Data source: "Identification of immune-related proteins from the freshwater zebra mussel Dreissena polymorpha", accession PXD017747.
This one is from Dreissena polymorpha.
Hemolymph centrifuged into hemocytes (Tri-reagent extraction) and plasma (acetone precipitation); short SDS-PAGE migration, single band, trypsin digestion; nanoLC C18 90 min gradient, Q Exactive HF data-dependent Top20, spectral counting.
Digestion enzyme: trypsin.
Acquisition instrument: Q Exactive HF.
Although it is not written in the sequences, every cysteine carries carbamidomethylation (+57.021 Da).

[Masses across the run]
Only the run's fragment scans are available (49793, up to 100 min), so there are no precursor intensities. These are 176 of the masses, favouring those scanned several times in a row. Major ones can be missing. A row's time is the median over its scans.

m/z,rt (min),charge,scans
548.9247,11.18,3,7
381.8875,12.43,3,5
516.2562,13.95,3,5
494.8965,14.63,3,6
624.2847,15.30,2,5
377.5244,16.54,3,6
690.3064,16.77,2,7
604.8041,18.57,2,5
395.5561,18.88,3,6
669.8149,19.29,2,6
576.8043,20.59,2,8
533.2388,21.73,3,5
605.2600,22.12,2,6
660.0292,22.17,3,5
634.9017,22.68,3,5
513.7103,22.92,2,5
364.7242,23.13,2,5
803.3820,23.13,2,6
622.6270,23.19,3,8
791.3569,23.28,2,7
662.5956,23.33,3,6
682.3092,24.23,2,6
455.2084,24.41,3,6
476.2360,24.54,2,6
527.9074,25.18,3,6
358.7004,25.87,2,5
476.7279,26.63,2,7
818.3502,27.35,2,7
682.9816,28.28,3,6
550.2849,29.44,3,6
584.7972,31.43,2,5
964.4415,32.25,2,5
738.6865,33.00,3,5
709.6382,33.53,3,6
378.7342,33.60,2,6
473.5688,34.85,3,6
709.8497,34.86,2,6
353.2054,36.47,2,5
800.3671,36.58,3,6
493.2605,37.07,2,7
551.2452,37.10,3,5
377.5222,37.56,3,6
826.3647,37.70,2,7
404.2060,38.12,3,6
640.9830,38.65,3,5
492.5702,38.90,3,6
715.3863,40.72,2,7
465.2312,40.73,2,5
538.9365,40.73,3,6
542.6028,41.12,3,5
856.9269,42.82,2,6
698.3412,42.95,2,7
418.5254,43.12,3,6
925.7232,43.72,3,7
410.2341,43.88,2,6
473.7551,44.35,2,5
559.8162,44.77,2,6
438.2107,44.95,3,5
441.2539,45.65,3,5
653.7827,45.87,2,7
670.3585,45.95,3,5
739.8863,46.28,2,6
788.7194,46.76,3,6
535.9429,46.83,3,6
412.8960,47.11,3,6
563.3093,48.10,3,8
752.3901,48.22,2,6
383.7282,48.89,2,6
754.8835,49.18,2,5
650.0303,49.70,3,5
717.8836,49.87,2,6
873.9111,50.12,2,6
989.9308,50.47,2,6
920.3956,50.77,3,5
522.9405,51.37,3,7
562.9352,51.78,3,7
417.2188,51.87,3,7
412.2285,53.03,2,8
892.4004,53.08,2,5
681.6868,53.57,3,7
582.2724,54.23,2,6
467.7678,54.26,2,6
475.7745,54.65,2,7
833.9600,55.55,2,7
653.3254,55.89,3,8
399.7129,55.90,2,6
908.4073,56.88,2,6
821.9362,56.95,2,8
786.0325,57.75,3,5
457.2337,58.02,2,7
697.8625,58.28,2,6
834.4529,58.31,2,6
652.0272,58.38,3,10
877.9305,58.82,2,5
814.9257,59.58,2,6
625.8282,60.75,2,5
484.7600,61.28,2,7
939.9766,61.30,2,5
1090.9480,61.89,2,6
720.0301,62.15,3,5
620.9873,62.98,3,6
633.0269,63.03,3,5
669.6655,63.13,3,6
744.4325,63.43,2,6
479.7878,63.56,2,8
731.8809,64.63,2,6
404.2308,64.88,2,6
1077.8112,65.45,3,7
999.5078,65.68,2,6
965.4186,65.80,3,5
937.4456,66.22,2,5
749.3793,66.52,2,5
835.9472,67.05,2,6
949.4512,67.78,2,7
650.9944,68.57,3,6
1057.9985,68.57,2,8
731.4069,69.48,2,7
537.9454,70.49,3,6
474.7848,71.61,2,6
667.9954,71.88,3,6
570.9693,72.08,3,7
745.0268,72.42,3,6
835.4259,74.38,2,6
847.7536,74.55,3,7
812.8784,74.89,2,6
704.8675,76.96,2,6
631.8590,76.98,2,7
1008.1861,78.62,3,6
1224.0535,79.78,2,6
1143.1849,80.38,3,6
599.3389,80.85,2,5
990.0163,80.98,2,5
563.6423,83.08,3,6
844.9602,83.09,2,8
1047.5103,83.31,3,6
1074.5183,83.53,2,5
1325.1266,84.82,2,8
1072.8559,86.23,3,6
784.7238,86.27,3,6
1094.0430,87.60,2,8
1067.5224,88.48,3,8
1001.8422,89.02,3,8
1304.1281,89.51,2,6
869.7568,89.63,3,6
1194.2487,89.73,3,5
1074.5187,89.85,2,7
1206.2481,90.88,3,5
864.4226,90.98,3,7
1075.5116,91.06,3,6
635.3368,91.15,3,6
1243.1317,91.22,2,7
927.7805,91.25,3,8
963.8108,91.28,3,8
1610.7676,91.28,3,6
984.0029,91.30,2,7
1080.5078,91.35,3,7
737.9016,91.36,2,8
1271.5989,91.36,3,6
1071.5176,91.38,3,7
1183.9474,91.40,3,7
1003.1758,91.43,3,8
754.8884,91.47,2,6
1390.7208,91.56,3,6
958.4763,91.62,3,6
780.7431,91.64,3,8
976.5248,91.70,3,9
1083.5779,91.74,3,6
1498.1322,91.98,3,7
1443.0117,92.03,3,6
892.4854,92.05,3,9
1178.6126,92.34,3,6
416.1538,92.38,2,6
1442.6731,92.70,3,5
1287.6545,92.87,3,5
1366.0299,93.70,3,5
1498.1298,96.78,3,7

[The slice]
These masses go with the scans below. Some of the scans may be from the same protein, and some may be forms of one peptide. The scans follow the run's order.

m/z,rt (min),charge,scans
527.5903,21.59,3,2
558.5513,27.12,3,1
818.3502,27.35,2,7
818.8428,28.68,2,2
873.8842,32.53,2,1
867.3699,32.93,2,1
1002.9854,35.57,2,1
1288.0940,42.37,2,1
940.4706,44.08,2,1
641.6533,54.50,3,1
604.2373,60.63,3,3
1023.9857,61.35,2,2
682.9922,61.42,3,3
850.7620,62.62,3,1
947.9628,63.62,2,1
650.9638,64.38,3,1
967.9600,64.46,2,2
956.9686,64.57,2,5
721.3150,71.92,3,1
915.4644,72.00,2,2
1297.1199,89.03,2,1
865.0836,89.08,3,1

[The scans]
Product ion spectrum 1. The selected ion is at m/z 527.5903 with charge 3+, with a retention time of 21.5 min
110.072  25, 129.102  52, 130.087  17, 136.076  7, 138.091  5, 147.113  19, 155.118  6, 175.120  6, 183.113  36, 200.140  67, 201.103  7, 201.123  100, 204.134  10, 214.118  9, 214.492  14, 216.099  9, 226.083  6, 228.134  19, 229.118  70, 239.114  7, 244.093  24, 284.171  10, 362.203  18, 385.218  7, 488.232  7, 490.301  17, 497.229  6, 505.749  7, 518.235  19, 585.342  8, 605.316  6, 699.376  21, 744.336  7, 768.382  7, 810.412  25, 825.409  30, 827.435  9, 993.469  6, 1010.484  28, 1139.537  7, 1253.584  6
Candidate sequences:
* VEVNEGQGYDKGTGK | 99%
From: C1q domain-containing protein (DPMN_141410, A0A9D4G9X7)
Fragment matches: {"y1-18": 129.102, "y1-17": 130.087, "imm Y": 136.076, "y1": 147.113, "a2": 201.123, "y2": 204.134, "VN internal": 214.118, "GTG internal": 216.099, "NE-18 internal": 226.083, "b2": 229.118, "NE internal": 244.093, "y4": 362.203, "y5": 490.301, "y10-17^2": 497.229, "y10^2": 505.749, "y6": 605.316, "y7": 768.382, "y8": 825.409, "y10-17": 993.469, "y10": 1010.484, "y11": 1139.537, "y12": 1253.584}

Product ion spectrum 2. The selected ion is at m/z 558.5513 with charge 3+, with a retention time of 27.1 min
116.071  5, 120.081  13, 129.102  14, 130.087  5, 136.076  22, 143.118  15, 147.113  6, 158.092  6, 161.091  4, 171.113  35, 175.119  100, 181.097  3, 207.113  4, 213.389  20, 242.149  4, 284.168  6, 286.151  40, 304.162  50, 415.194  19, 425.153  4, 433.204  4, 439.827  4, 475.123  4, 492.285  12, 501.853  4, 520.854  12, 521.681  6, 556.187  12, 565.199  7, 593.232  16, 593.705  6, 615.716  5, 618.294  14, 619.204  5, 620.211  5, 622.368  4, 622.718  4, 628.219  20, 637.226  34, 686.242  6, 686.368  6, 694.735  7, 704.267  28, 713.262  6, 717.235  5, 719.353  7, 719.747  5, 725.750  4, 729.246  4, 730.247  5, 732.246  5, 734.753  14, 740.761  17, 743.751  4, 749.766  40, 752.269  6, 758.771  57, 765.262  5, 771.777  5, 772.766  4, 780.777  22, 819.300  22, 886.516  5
Candidate sequences:
* IGADSTSAPNECEER with a calcium ion in place of two protons (+37.947 Da); the site is not settled | 90%
From: Sushi domain-containing protein (DPMN_152131, A0A9D4J3L5)
Fragment matches: {"a2": 143.118, "y1-17": 158.092, "b2": 171.113, "y1": 175.119, "b3": 242.149, "y2-18": 286.151, "y2": 304.162, "y3-18": 415.194, "y3": 433.204, "y14^3": 520.854, "y8^2": 521.681, "y9-18^2": 556.187, "y9^2": 565.199, "y4": 593.232, "y10^2": 615.716, "y13-17^2": 743.751, "y13^2": 752.269, "y14-18^2": 771.777, "y14^2": 780.777}

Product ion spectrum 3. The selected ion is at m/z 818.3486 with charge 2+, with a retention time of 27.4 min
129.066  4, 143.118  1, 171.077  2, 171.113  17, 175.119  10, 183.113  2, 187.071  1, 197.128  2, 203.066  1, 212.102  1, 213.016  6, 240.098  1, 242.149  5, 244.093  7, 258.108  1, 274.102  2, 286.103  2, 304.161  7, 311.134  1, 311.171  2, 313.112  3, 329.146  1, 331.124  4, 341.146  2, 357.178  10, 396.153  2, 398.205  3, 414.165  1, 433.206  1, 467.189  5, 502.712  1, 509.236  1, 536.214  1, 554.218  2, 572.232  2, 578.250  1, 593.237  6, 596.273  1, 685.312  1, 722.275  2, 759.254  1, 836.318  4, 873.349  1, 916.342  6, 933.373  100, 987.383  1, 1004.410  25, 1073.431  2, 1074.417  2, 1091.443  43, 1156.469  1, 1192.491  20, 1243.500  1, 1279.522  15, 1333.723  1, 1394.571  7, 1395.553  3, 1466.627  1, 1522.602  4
Compared with scan 2, the neutral mass is about 37.95 Da lighter. Shared peaks include that scan's b2, b3, y1, y2, y3 and y4. Shifted by that mass, divided by the ion's charge: that scan's y8^2 to 502.712.
Candidate sequences:
* IGADSTSAPNECEER | 99%
From: Sushi domain-containing protein (DPMN_152131, A0A9D4J3L5)
Fragment matches: {"GA internal": 129.066, "a2": 143.118, "b2": 171.113, "y1": 175.119, "AD internal": 187.071, "DS internal": 203.066, "PN internal": 212.102, "b3": 242.149, "NE internal": 244.093, "ADS internal": 274.102, "y2": 304.161, "GADS internal": 331.124, "PNE internal": 341.146, "b4": 357.178, "y3": 433.206, "y7^2": 467.189, "y8^2": 502.712, "y4": 593.237, "b8-18": 685.312, "y5": 722.275, "y6": 836.318, "y7-17": 916.342, "y7": 933.373, "y8-17": 987.383, "y8": 1004.410, "y9-18": 1073.431, "y9-17": 1074.417, "y9": 1091.443, "y10": 1192.491, "y11": 1279.522, "y12": 1394.571, "y14": 1522.602}

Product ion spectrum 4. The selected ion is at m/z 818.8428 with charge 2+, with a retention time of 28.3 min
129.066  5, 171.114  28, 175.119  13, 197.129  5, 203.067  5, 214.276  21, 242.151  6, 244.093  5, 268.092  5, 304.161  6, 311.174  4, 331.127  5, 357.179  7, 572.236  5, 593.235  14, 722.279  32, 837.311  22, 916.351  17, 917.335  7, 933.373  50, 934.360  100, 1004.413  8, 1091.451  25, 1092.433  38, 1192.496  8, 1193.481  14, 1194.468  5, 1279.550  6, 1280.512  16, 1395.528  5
Compared with scan 3, the neutral mass is about 0.99 Da heavier. Shared peaks include that scan's b2, b3, b4, y1, y2, y4 and y5. Moved by the same mass: that scan's y6 to 837.311, y7 to 934.360, y9 to 1092.433, y10 to 1193.481, y11 to 1280.512.
Candidate sequences:
* IGADSTSAPN(deam)ECEER | 90%
From: Sushi domain-containing protein (DPMN_152131, A0A9D4J3L5)
Fragment matches: {"GA internal": 129.066, "b2": 171.114, "y1": 175.119, "DS internal": 203.067, "b3": 242.151, "GAD internal": 244.093, "y2": 304.161, "GADS internal": 331.127, "b4": 357.179, "y4": 593.235, "y5": 722.279, "y6": 837.311, "y7-18": 916.351, "y7-17": 917.335, "y7": 934.360, "y9": 1092.433, "y10": 1193.481, "y11": 1280.512, "y12": 1395.528}

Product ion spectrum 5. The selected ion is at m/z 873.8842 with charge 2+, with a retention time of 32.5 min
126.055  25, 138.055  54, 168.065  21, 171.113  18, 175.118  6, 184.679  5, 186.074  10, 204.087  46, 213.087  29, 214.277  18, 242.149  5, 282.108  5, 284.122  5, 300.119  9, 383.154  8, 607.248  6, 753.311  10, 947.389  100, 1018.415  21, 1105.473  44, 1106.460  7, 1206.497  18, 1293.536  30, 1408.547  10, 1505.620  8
Candidate sequences:
* IGAPDSTSAPNECE(me)ER | 45%
* IGAPDSTSAPNECEE(me)R | 45%
The fragments leave the site open.
From: a variant or close relative of Sushi domain-containing protein (DPMN_152131, A0A9D4J3L5)
Fragment matches, taking the likeliest candidate: {"b2": 171.113, "y1": 175.118, "PD internal": 213.087, "b3": 242.149, "PDS-18 internal": 282.108, "APD internal": 284.122, "PDS internal": 300.119, "y4": 607.248, "y13^2": 753.311, "y7": 947.389, "y8": 1018.415, "y9": 1105.473, "y10": 1206.497, "y11": 1293.536, "y12": 1408.547, "y13": 1505.620}

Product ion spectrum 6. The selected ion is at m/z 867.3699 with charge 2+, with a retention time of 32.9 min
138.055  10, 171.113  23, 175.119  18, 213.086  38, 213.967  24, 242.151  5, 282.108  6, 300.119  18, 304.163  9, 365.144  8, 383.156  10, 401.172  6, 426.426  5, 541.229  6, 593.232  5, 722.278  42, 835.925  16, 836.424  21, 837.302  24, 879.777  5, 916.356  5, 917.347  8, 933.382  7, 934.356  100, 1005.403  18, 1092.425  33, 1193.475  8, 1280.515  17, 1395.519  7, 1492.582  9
Candidate sequences:
* IGAPDSTSAPN(deam)ECEER | 99%
From: a variant or close relative of Sushi domain-containing protein (DPMN_152131, A0A9D4J3L5)
Fragment matches: {"b2": 171.113, "y1": 175.119, "PD internal": 213.086, "b3": 242.151, "PDS-18 internal": 282.108, "PDS internal": 300.119, "y2": 304.163, "y4": 593.232, "y5": 722.278, "y6": 837.302, "y7-18": 916.356, "y7": 934.356, "y8": 1005.403, "y9": 1092.425, "y10": 1193.475, "y11": 1280.515, "y12": 1395.519, "y13": 1492.582}

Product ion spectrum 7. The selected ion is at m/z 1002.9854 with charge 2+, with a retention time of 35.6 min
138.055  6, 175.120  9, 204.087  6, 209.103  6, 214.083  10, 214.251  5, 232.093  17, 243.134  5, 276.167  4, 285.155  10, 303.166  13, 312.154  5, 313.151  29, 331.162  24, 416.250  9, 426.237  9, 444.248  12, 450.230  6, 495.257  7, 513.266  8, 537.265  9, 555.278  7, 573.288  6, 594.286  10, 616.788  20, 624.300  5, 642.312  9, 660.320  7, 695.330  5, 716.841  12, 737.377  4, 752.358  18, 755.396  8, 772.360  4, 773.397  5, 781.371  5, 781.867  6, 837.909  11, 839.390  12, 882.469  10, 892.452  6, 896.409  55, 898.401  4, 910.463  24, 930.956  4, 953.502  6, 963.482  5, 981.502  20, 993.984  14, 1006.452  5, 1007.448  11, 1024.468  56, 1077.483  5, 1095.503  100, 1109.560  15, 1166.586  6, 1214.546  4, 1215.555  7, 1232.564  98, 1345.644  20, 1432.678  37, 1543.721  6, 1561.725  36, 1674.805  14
Candidate sequences:
* SGSVIESLHAQGSGTGSSSTR | 75%
Fragment matches: {"y1": 175.120, "HA internal": 209.103, "b3-18": 214.083, "b3": 232.093, "IE internal": 243.134, "y2": 276.167, "a4": 303.166, "b4-18": 313.151, "b4": 331.162, "a5": 416.250, "b5-18": 426.237, "b5": 444.248, "y4": 450.230, "y5": 537.265, "b11^2": 555.278, "b6": 573.288, "y6": 594.286, "y13^2": 616.788, "b7-18": 642.312, "b7": 660.320, "y7": 695.330, "y15^2": 716.841, "y8": 752.358, "b8-18": 755.396, "y16-18^2": 772.360, "b8": 773.397, "y16^2": 781.371, "y16^2 M+1": 781.867, "y17^2": 837.909, "y9": 839.390, "a9": 882.469, "b9-18": 892.452, "y10": 896.409, "b9": 910.463, "y19^2": 930.956, "a10": 953.502, "b10-18": 963.482, "b10": 981.502, "precursor-18^2": 993.984, "y11-18": 1006.452, "y11-17": 1007.448, "y11": 1024.468, "y12-18": 1077.483, "y12": 1095.503, "b11": 1109.560, "b12": 1166.586, "y13-18": 1214.546, "y13": 1232.564, "y14": 1345.644, "y15": 1432.678, "y16-18": 1543.721, "y16": 1561.725, "y17": 1674.805}

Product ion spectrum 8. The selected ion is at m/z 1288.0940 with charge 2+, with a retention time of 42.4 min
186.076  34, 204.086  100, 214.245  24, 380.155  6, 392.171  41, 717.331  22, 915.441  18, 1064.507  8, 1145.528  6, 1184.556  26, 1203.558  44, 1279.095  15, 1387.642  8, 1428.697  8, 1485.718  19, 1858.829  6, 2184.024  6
Candidate sequences:
* SVVCQGDGTWGPKPTCKPLDCGR | 90%
From: a variant or close relative of Sushi domain-containing protein (DPMN_152131, A0A9D4J3L5)
Fragment matches: {"y3": 392.171, "y6": 717.331, "y16^2": 915.441, "y20^2": 1145.528, "y10": 1203.558, "precursor-18^2": 1279.095, "y12": 1428.697, "y13": 1485.718, "b17": 1858.829, "b20": 2184.024}

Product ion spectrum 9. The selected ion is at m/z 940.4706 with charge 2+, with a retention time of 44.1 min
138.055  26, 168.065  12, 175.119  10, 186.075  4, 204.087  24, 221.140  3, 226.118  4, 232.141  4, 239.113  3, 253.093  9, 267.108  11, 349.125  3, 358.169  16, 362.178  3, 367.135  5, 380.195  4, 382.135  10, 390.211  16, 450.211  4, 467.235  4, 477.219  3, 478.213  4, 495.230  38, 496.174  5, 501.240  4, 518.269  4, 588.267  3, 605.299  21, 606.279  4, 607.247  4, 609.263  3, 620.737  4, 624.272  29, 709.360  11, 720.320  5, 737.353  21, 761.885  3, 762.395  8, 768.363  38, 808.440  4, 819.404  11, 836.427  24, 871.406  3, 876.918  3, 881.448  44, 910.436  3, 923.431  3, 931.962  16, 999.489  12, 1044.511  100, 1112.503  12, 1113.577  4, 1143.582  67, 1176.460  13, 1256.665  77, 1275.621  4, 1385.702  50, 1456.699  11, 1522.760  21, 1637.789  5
Candidate sequences:
* KNDHELVYLYSQGTGR | 80%
* NKDHELVYLYSQGTGR | 15%
These differ by one swap of neighbours.
From: C1q domain-containing protein (DPMN_104995, A0A9D4K0J0), if the peptide is right
Fragment matches, taking the likeliest candidate: {"y1": 175.119, "b2-17": 226.118, "y2": 232.141, "HE-28 internal": 239.113, "DH internal": 253.093, "HE internal": 267.108, "b3": 358.169, "NDH internal": 367.135, "HEL internal": 380.195, "DHE internal": 382.135, "y4": 390.211, "a4": 467.235, "b4-18": 477.219, "b4": 495.230, "NDHE internal": 496.174, "y5-17": 501.240, "y5": 518.269, "y6-17": 588.267, "y6": 605.299, "b5-17": 607.247, "b5": 624.272, "a6": 709.360, "b6": 737.353, "y13^2": 761.885, "y7": 768.363, "y14^2": 819.404, "b7": 836.427, "y8": 881.448, "precursor-17^2": 931.962, "b8": 999.489, "y9": 1044.511, "y10": 1143.582, "y11": 1256.665, "b10": 1275.621, "y12": 1385.702, "y13": 1522.760, "y14": 1637.789}

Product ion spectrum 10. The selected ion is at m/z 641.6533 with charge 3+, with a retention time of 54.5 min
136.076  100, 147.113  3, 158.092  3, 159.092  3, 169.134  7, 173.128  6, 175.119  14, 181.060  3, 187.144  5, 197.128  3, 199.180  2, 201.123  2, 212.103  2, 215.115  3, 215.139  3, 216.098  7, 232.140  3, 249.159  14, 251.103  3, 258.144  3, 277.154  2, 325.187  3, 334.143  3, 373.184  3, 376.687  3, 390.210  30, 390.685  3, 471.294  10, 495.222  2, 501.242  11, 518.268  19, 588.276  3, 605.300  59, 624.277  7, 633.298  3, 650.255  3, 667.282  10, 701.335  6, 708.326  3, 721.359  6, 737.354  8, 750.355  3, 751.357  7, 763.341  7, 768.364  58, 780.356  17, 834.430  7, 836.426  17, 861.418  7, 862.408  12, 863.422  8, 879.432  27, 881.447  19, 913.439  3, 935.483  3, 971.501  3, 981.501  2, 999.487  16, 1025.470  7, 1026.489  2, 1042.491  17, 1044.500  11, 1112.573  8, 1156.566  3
Candidate sequences:
* (carb)-KNDHELVYLYSQGTGR | 45%
* K(carb)NDHELVYLYSQGTGR | 40%
The fragments leave the site open.
From: C1q domain-containing protein (DPMN_104995, A0A9D4K0J0)
Fragment matches, taking the likeliest candidate: {"imm Y": 136.076, "y1-17": 158.092, "y1": 175.119, "y2-17": 215.115, "SQ internal": 216.098, "y2": 232.140, "YL-28 internal": 249.159, "YS internal": 251.103, "YL internal": 277.154, "b5^2": 334.143, "a3": 373.184, "y4": 390.210, "b6^2": 390.685, "DHEL internal": 495.222, "y5-17": 501.242, "y5": 518.268, "y6-17": 588.276, "y6": 605.300, "b5-17": 650.255, "b5": 667.282, "y7-18": 750.355, "b6-17": 763.341, "y7": 768.364, "b6": 780.356, "b7-18": 861.418, "b7-17": 862.408, "b7": 879.432, "y8": 881.447, "b8-17": 1025.470, "b8": 1042.491}

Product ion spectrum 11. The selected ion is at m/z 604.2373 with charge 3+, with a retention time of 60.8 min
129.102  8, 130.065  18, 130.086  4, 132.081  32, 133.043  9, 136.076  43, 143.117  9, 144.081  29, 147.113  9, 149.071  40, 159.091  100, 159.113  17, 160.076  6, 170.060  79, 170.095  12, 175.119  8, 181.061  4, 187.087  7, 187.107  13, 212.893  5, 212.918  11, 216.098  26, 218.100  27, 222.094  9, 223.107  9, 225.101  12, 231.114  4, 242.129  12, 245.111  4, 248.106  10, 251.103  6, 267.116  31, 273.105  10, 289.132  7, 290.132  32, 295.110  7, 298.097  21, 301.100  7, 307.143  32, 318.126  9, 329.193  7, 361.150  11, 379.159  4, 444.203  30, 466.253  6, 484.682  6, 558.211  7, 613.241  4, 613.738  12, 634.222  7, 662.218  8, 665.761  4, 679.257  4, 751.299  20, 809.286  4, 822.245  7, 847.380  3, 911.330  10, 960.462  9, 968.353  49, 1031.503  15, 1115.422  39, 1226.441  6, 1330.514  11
Candidate sequences:
* WMYSQFGCFCHCK | 99%
From: Sushi domain-containing protein (DPMN_152131, A0A9D4J3L5)
Fragment matches: {"y1-18": 129.102, "y1-17": 130.086, "imm C(cam)": 133.043, "imm Y": 136.076, "y1": 147.113, "imm W": 159.091, "SQ internal": 216.098, "YS-28 internal": 223.107, "YS internal": 251.103, "MY-28 internal": 267.116, "y2-18": 289.132, "a2": 290.132, "MY internal": 295.110, "CH internal": 298.097, "y2": 307.143, "b2": 318.126, "YSQ-18 internal": 361.150, "YSQ internal": 379.159, "y3": 444.203, "y7^2": 484.682, "y8^2": 558.211, "y9-17^2": 613.738, "y10^2": 665.761, "b5-17": 679.257, "y5": 751.299, "y6": 911.330, "y7": 968.353, "y8": 1115.422, "y9-17": 1226.441, "y10": 1330.514}

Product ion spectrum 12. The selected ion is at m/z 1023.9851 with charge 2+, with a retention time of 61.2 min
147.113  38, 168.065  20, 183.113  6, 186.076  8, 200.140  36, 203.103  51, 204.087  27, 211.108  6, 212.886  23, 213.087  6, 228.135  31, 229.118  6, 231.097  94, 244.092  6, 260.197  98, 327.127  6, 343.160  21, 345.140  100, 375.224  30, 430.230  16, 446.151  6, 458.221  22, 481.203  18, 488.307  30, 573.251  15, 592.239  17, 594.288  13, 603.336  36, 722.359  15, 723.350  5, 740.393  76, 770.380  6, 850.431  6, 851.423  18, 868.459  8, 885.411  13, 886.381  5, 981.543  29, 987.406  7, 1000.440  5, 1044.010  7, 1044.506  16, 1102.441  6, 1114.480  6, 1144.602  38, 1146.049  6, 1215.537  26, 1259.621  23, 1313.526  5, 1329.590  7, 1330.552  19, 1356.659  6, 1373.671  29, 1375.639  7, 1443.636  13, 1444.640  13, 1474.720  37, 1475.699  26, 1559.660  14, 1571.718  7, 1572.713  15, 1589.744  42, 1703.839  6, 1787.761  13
Candidate sequences:
* TENLDTNDYLQHDIDLK | 99%
From: Sushi domain-containing protein (DPMN_152131, A0A9D4J3L5)
Fragment matches: {"y1": 147.113, "NL-28 internal": 200.140, "a2": 203.103, "b2-18": 213.087, "NL internal": 228.135, "LD internal": 229.118, "b2": 231.097, "EN internal": 244.092, "y2": 260.197, "b3-18": 327.127, "NLD internal": 343.160, "b3": 345.140, "y3": 375.224, "a4": 430.230, "DTND internal": 446.151, "b4": 458.221, "HDID internal": 481.203, "y4": 488.307, "b5": 573.251, "y5": 603.336, "y6": 740.393, "y7-17": 851.423, "y7": 868.459, "y8": 981.543, "y9": 1144.602, "y10": 1259.621, "y11": 1373.671, "b12": 1444.640, "y12": 1474.720, "b13": 1559.660, "y13-17": 1572.713, "y13": 1589.744, "b15": 1787.761}

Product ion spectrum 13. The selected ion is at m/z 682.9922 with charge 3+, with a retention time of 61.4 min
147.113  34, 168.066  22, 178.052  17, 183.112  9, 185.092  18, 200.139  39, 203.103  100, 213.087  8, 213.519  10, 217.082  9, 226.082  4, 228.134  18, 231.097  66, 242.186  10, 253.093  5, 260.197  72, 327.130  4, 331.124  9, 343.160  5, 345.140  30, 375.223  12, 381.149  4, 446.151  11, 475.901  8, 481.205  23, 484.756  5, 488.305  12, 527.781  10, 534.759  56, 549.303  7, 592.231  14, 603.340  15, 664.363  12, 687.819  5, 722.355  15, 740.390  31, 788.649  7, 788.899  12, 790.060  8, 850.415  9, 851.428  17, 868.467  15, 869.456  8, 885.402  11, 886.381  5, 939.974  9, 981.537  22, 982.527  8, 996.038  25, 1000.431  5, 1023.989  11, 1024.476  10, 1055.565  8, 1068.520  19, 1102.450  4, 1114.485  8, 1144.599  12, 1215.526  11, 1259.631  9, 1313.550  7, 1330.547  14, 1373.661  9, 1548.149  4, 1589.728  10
Same neutral mass as scan 12, at another charge and at about the same time. Shared peaks include that scan's y5, y6, y7, y8, y9, y10, y11 and y13.
Candidate sequences:
* TENLDTNDYLQHDIDLK | 99%
From: Sushi domain-containing protein (DPMN_152131, A0A9D4J3L5)
Fragment matches: {"y1": 147.113, "NL-28 internal": 200.139, "a2": 203.103, "b2-18": 213.087, "DT internal": 217.082, "NL internal": 228.134, "b2": 231.097, "y2-18": 242.186, "HD internal": 253.093, "y2": 260.197, "b3-18": 327.130, "DTN internal": 331.124, "NLD internal": 343.160, "b3": 345.140, "y3": 375.223, "QHD internal": 381.149, "DTND internal": 446.151, "HDID internal": 481.205, "y4": 488.305, "y5": 603.340, "y6": 740.390, "y7-17": 851.428, "y7": 868.467, "y8": 981.537, "precursor^2": 1023.989, "y9": 1144.599, "y10": 1259.631, "y11": 1373.661, "y13": 1589.728}

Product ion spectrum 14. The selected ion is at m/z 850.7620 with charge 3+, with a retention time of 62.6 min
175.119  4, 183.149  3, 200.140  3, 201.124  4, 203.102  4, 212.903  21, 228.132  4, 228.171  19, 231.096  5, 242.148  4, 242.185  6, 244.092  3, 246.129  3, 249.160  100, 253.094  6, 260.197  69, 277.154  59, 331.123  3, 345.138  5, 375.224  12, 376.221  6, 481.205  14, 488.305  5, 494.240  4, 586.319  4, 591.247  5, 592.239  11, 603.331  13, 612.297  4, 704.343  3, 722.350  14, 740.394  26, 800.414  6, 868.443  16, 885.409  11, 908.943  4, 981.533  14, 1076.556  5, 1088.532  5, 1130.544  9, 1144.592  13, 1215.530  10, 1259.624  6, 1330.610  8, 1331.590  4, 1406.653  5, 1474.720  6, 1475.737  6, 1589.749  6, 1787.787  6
Against scan 12, this peptide measures about 503.31 Da heavier. Recurring here: scan 12's y5, y6, y7, y8, y9, y10, y12 and y13. Shifted by that mass: scan 12's b5 to 1076.556 (b9 here).
Candidate sequences:
* YIVKTENLDTNDYLQHDIDLK | 99%
From: Sushi domain-containing protein (DPMN_152131, A0A9D4J3L5)
Fragment matches: {"NL-28 internal": 200.140, "TE-28 internal": 203.102, "NL internal": 228.132, "VK internal": 228.171, "TE internal": 231.096, "LQ internal": 242.148, "y2-18": 242.185, "EN internal": 244.092, "a2": 249.160, "HD internal": 253.094, "y2": 260.197, "b2": 277.154, "DTN internal": 331.123, "TEN internal": 345.138, "y3": 375.224, "b3": 376.221, "HDID internal": 481.205, "y4": 488.305, "y5-17": 586.319, "y5": 603.331, "y6": 740.394, "y7": 868.443, "y15^2": 908.943, "y8": 981.533, "b9": 1076.556, "b18^2": 1088.532, "y9": 1144.592, "y10": 1259.624, "b12": 1406.653, "y12": 1474.720, "y13": 1589.749}

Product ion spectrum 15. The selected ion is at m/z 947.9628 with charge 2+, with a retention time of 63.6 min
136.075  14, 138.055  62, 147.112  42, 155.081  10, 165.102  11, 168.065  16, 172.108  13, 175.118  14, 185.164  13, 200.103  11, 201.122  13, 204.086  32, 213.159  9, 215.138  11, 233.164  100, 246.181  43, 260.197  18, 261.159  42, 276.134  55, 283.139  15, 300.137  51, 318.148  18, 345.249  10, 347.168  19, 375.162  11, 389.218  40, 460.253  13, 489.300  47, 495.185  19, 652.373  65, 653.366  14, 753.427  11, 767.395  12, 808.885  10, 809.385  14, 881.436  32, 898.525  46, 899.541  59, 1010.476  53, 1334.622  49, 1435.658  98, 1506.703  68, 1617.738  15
Candidate sequences:
* IFQATD(-h2o)GGIENDYGSVVK | 80%
From: Sushi domain-containing protein (DPMN_152131, A0A9D4J3L5), if the peptide is right
Fragment matches: {"imm Y": 136.075, "y1": 147.112, "QA-28 internal": 172.108, "QA internal": 200.103, "a2": 233.164, "y2": 246.181, "b2": 261.159, "FQ internal": 276.134, "y3": 345.249, "FQA internal": 347.168, "b3": 389.218, "b4": 460.253, "y5": 489.300, "y6": 652.373, "y7": 767.395, "y16-18^2": 808.885, "y16-18^2 M+1": 809.385, "y8": 881.436, "y9": 1010.476, "y13": 1334.622, "y14": 1435.658, "y15": 1506.703, "y16-17": 1617.738}

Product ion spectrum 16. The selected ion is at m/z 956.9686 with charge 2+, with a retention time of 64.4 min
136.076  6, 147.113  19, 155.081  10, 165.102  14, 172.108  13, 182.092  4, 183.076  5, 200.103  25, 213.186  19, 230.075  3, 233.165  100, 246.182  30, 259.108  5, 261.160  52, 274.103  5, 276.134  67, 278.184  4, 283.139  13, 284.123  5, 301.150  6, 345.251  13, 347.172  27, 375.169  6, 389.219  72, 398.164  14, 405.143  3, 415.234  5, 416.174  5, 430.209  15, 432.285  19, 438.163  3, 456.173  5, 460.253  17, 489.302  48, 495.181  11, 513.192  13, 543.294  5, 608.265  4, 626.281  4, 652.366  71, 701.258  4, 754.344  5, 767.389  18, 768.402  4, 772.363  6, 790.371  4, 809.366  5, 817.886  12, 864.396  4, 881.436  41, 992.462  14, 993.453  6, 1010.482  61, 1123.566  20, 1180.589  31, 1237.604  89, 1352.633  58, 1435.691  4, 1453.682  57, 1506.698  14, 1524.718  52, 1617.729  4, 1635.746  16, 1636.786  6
Candidate sequences:
* IFQATDGGIENDYGSVVK | 99%
From: Sushi domain-containing protein (DPMN_152131, A0A9D4J3L5)
Fragment matches: {"imm Y": 136.076, "y1": 147.113, "QA-28 internal": 172.108, "QA internal": 200.103, "ND internal": 230.075, "a2": 233.165, "y2": 246.182, "b2": 261.160, "TDG internal": 274.103, "FQ internal": 276.134, "QAT-18 internal": 283.139, "QAT internal": 301.150, "y3": 345.251, "FQA internal": 347.172, "b3": 389.219, "y4": 432.285, "b4": 460.253, "y5": 489.302, "b5-18": 543.294, "y6": 652.366, "y15-17^2": 754.344, "y7": 767.389, "b8-18": 772.363, "b8": 790.371, "y16-18^2": 817.886, "y8": 881.436, "y9-18": 992.462, "y9-17": 993.453, "y9": 1010.482, "y10": 1123.566, "y11": 1180.589, "y12": 1237.604, "y13": 1352.633, "y14": 1453.682, "y15-18": 1506.698, "y15": 1524.718, "y16-17": 1635.746}

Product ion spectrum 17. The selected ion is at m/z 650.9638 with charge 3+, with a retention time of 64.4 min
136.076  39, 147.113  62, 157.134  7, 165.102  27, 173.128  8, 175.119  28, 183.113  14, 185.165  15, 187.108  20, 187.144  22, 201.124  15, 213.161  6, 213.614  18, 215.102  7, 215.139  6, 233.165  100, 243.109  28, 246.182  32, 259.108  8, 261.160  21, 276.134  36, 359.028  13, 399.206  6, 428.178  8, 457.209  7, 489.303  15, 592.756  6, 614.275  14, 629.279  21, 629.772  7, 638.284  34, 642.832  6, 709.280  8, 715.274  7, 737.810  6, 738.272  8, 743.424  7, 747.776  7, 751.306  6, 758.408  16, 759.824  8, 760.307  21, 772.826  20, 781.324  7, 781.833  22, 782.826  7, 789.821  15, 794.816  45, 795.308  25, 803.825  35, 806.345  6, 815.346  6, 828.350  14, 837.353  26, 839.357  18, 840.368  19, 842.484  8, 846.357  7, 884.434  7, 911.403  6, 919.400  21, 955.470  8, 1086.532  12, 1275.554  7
Candidate sequences:
* IFQATDGGIENDYGSVVK with a calcium ion in place of two protons (+37.947 Da); the site is not settled | 40%
From: Sushi domain-containing protein (DPMN_152131, A0A9D4J3L5), if the peptide is right
Fragment matches: {"imm Y": 136.076, "y1": 147.113, "y3^2": 173.128, "SV internal": 187.108, "a2": 233.165, "y2": 246.182, "b2": 261.160, "FQ internal": 276.134, "y5": 489.303, "y12-18^2": 629.279, "y12-17^2": 629.772, "y12^2": 638.284, "y14-17^2": 737.810, "y15-18^2": 772.826, "y15^2": 781.833, "y16-17^2": 837.353, "y12": 1275.554}

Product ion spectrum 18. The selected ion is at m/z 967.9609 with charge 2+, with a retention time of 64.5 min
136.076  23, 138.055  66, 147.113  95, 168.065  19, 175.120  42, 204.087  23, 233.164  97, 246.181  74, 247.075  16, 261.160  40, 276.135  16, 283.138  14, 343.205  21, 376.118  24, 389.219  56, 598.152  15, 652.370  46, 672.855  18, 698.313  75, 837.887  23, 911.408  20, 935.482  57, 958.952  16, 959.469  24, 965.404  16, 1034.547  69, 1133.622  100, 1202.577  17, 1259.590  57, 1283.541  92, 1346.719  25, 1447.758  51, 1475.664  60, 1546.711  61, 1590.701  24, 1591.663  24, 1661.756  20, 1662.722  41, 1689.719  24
Against scan 16, this peptide measures about 21.98 Da heavier. Recurring here: scan 16's b2, b3, y1, y2 and y6. Moved by the same mass: that scan's y11 to 1202.577, y12 to 1259.590, y14 to 1475.664, y15 to 1546.711.
Candidate sequences:
* IFQATDGGIENDYGSVVK plus a sodium ion in place of a proton (+21.982 Da), site not determined | 90%
From: Sushi domain-containing protein (DPMN_152131, A0A9D4J3L5)
Fragment matches: {"imm Y": 136.076, "y1": 147.113, "a2": 233.164, "y2": 246.181, "b2": 261.160, "FQ internal": 276.135, "b3": 389.219, "y6": 652.370, "y16^2": 837.887, "y17^2": 911.408, "precursor-18^2": 958.952, "y11": 1202.577, "y12": 1259.590, "b12": 1283.541, "y14": 1475.664, "y15": 1546.711, "b16": 1689.719}

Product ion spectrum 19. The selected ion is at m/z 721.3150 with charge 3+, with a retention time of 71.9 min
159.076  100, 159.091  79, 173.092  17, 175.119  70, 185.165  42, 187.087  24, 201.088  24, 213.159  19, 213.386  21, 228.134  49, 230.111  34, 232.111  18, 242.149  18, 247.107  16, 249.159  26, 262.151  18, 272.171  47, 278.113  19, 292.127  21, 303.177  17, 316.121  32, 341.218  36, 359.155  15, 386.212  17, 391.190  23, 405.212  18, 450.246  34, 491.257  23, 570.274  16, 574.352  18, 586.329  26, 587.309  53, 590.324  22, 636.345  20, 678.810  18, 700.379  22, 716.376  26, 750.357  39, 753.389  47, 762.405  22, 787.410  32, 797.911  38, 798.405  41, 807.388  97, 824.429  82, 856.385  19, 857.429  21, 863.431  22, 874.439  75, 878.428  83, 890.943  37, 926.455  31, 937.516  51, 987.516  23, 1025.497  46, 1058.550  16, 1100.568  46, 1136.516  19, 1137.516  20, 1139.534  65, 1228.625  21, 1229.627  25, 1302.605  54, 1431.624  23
Candidate sequences:
* TGAEDAWEYNFAGYHFQR | 75%
Fragment matches: {"b2": 159.076, "imm W": 159.091, "y1": 175.119, "b3": 230.111, "AGY internal": 292.127, "y2": 303.177, "b4": 359.155, "y3": 450.246, "y9^2": 570.274, "y4": 587.309, "y5": 750.357, "y6": 807.388, "y7": 878.428, "y8": 1025.497, "y9": 1139.534, "y10": 1302.605, "y11": 1431.624}

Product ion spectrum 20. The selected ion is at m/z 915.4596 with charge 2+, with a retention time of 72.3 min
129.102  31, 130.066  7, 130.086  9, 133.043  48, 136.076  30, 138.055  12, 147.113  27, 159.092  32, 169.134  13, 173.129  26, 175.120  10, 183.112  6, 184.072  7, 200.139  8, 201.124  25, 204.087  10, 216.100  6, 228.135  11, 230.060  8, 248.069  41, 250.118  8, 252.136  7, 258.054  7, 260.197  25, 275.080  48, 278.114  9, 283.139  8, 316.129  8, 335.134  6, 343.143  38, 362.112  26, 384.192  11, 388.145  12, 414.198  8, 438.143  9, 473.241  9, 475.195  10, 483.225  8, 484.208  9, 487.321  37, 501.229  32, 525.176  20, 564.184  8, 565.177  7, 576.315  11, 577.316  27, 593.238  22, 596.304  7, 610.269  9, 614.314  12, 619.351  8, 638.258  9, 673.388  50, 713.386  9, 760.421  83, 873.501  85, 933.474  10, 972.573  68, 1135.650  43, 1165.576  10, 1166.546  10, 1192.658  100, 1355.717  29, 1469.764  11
Candidate sequences:
* ISCNYGYVLSGENIIK | 75%
Fragment matches: {"y1-18": 129.102, "y1-17": 130.086, "imm C(cam)": 133.043, "imm Y": 136.076, "y1": 147.113, "a2": 173.129, "b2-18": 183.112, "NI-28 internal": 200.139, "b2": 201.124, "NI internal": 228.135, "SC-18 internal": 230.060, "SC internal": 248.069, "NY-28 internal": 250.118, "y2": 260.197, "CN internal": 275.080, "NY internal": 278.114, "NYG internal": 335.134, "b3-18": 343.143, "SCN internal": 362.112, "SGEN internal": 388.145, "GENI internal": 414.198, "CNY internal": 438.143, "b4": 475.195, "YGYV internal": 483.225, "y4": 487.321, "SCNY internal": 525.176, "a5": 610.269, "b5": 638.258, "y6": 673.388, "y7": 760.421, "y8": 873.501, "y9": 972.573, "y11": 1192.658, "y12": 1355.717, "y13": 1469.764}

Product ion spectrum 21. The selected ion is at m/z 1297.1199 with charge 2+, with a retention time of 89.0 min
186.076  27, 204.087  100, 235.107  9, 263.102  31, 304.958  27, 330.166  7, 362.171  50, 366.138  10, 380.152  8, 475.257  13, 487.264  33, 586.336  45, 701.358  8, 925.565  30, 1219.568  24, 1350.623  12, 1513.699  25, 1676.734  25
Candidate sequences:
* DFVLLDTLYYMECKTDVPNTR | 99%
From: Sushi domain-containing protein (DPMN_152131, A0A9D4J3L5)
Fragment matches: {"a2": 235.107, "b2": 263.102, "LDT internal": 330.166, "b3": 362.171, "b4": 475.257, "y4": 487.264, "y5": 586.336, "y6": 701.358, "y10": 1219.568, "y11": 1350.623, "y12": 1513.699, "y13": 1676.734}

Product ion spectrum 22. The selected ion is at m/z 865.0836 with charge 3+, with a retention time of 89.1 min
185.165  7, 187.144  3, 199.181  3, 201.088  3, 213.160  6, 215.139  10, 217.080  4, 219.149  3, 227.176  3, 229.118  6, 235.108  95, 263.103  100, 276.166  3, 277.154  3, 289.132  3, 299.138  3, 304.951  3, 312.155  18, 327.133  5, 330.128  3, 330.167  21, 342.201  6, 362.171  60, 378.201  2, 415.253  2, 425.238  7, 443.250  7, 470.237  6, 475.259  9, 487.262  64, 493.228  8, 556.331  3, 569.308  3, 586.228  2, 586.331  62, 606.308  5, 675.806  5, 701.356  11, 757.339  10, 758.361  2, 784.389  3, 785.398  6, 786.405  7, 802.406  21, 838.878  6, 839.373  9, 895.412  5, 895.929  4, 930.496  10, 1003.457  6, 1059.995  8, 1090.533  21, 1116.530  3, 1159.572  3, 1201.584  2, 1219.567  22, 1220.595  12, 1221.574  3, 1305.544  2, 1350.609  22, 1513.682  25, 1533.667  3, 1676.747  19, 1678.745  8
Same neutral mass as scan 21, at another charge and at about the same time. The peaks in common include scan 21's b4, y4, y5, y6, y10, y11, y12 and y13.
Candidate sequences:
* DFVLLDTLYYMECKTDVPNTR | 99%
From: Sushi domain-containing protein (DPMN_152131, A0A9D4J3L5)
Fragment matches: {"VL-28 internal": 185.165, "TL-28 internal": 187.144, "LL-28 internal": 199.181, "VL internal": 213.160, "TL internal": 215.139, "DT internal": 217.080, "LL internal": 227.176, "LD internal": 229.118, "a2": 235.108, "b2": 263.103, "y2": 276.166, "LY internal": 277.154, "CK internal": 289.132, "YY-28 internal": 299.138, "DVP internal": 312.155, "YY internal": 327.133, "LDT internal": 330.167, "LLD internal": 342.201, "b3": 362.171, "TLY internal": 378.201, "LLDT internal": 443.250, "y4-17": 470.237, "b4": 475.259, "y4": 487.262, "DTLY internal": 493.228, "y5-17": 569.308, "y5": 586.331, "y11^2": 675.806, "y6": 701.356, "y12^2": 757.339, "y7-18": 784.389, "b7-18": 786.405, "y7": 802.406, "y13^2": 838.878, "y13^2 M+1": 839.373, "y14^2": 895.412, "y8": 930.496, "y16^2": 1003.457, "y17^2": 1059.995, "y9": 1090.533, "y18^2": 1116.530, "y10-18": 1201.584, "y10": 1219.567, "y11": 1350.609, "y12": 1513.682, "y13": 1676.747}

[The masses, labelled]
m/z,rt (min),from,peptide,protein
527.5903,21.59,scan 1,VEVNEGQGYDKGTGK,C1q domain-containing protein (A0A9D4G9X7)
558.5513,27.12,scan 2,"IGADSTSAPNECEER plus a calcium ion in place of two protons (+37.947 Da), site not determined",Sushi domain-containing protein (A0A9D4J3L5)
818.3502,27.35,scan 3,IGADSTSAPNECEER,Sushi domain-containing protein (A0A9D4J3L5)
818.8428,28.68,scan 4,IGADSTSAPN(deam)ECEER,Sushi domain-containing protein (A0A9D4J3L5)
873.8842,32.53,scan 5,IGAPDSTSAPNECE(me)ER (site uncertain),a variant or close relative of Sushi domain-containing protein (A0A9D4J3L5)
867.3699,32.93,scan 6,IGAPDSTSAPN(deam)ECEER,a variant or close relative of Sushi domain-containing protein (A0A9D4J3L5)
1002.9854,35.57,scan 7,SGSVIESLHAQGSGTGSSSTR (uncertain),-
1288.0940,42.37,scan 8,SVVCQGDGTWGPKPTCKPLDCGR,a variant or close relative of Sushi domain-containing protein (A0A9D4J3L5)
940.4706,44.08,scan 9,KNDHELVYLYSQGTGR (uncertain),"C1q domain-containing protein (A0A9D4K0J0), if the peptide is right"
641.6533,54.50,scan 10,(carb)-KNDHELVYLYSQGTGR (site uncertain),C1q domain-containing protein (A0A9D4K0J0)
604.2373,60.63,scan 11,WMYSQFGCFCHCK,Sushi domain-containing protein (A0A9D4J3L5)
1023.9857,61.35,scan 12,TENLDTNDYLQHDIDLK,Sushi domain-containing protein (A0A9D4J3L5)
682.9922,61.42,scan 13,TENLDTNDYLQHDIDLK,Sushi domain-containing protein (A0A9D4J3L5)
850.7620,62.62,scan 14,YIVKTENLDTNDYLQHDIDLK,Sushi domain-containing protein (A0A9D4J3L5)
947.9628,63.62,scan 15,IFQATD(-h2o)GGIENDYGSVVK (uncertain),"Sushi domain-containing protein (A0A9D4J3L5), if the peptide is right"
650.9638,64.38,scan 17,IFQATDGGIENDYGSVVK with a calcium ion in place of two protons (+37.947 Da) (unlocalised) (only a guess),"Sushi domain-containing protein (A0A9D4J3L5), if the peptide is right"
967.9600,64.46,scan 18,IFQATDGGIENDYGSVVK + a sodium ion in place of a proton (+21.982 Da) (site open),Sushi domain-containing protein (A0A9D4J3L5)
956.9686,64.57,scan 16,IFQATDGGIENDYGSVVK,Sushi domain-containing protein (A0A9D4J3L5)
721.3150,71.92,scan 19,TGAEDAWEYNFAGYHFQR (uncertain),-
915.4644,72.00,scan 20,ISCNYGYVLSGENIIK (uncertain),-
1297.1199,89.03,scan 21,DFVLLDTLYYMECKTDVPNTR,Sushi domain-containing protein (A0A9D4J3L5)
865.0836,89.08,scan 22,DFVLLDTLYYMECKTDVPNTR,Sushi domain-containing protein (A0A9D4J3L5)

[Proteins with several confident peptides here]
- Scans 2, 3, 4, 5, 6, 8, 11, 12, 13, 14, 16, 18, 21 and 22: 8 peptides of Sushi domain-containing protein (DPMN_152131, A0A9D4J3L5) or of its close relatives. Scans 15 and 17 may belong here too.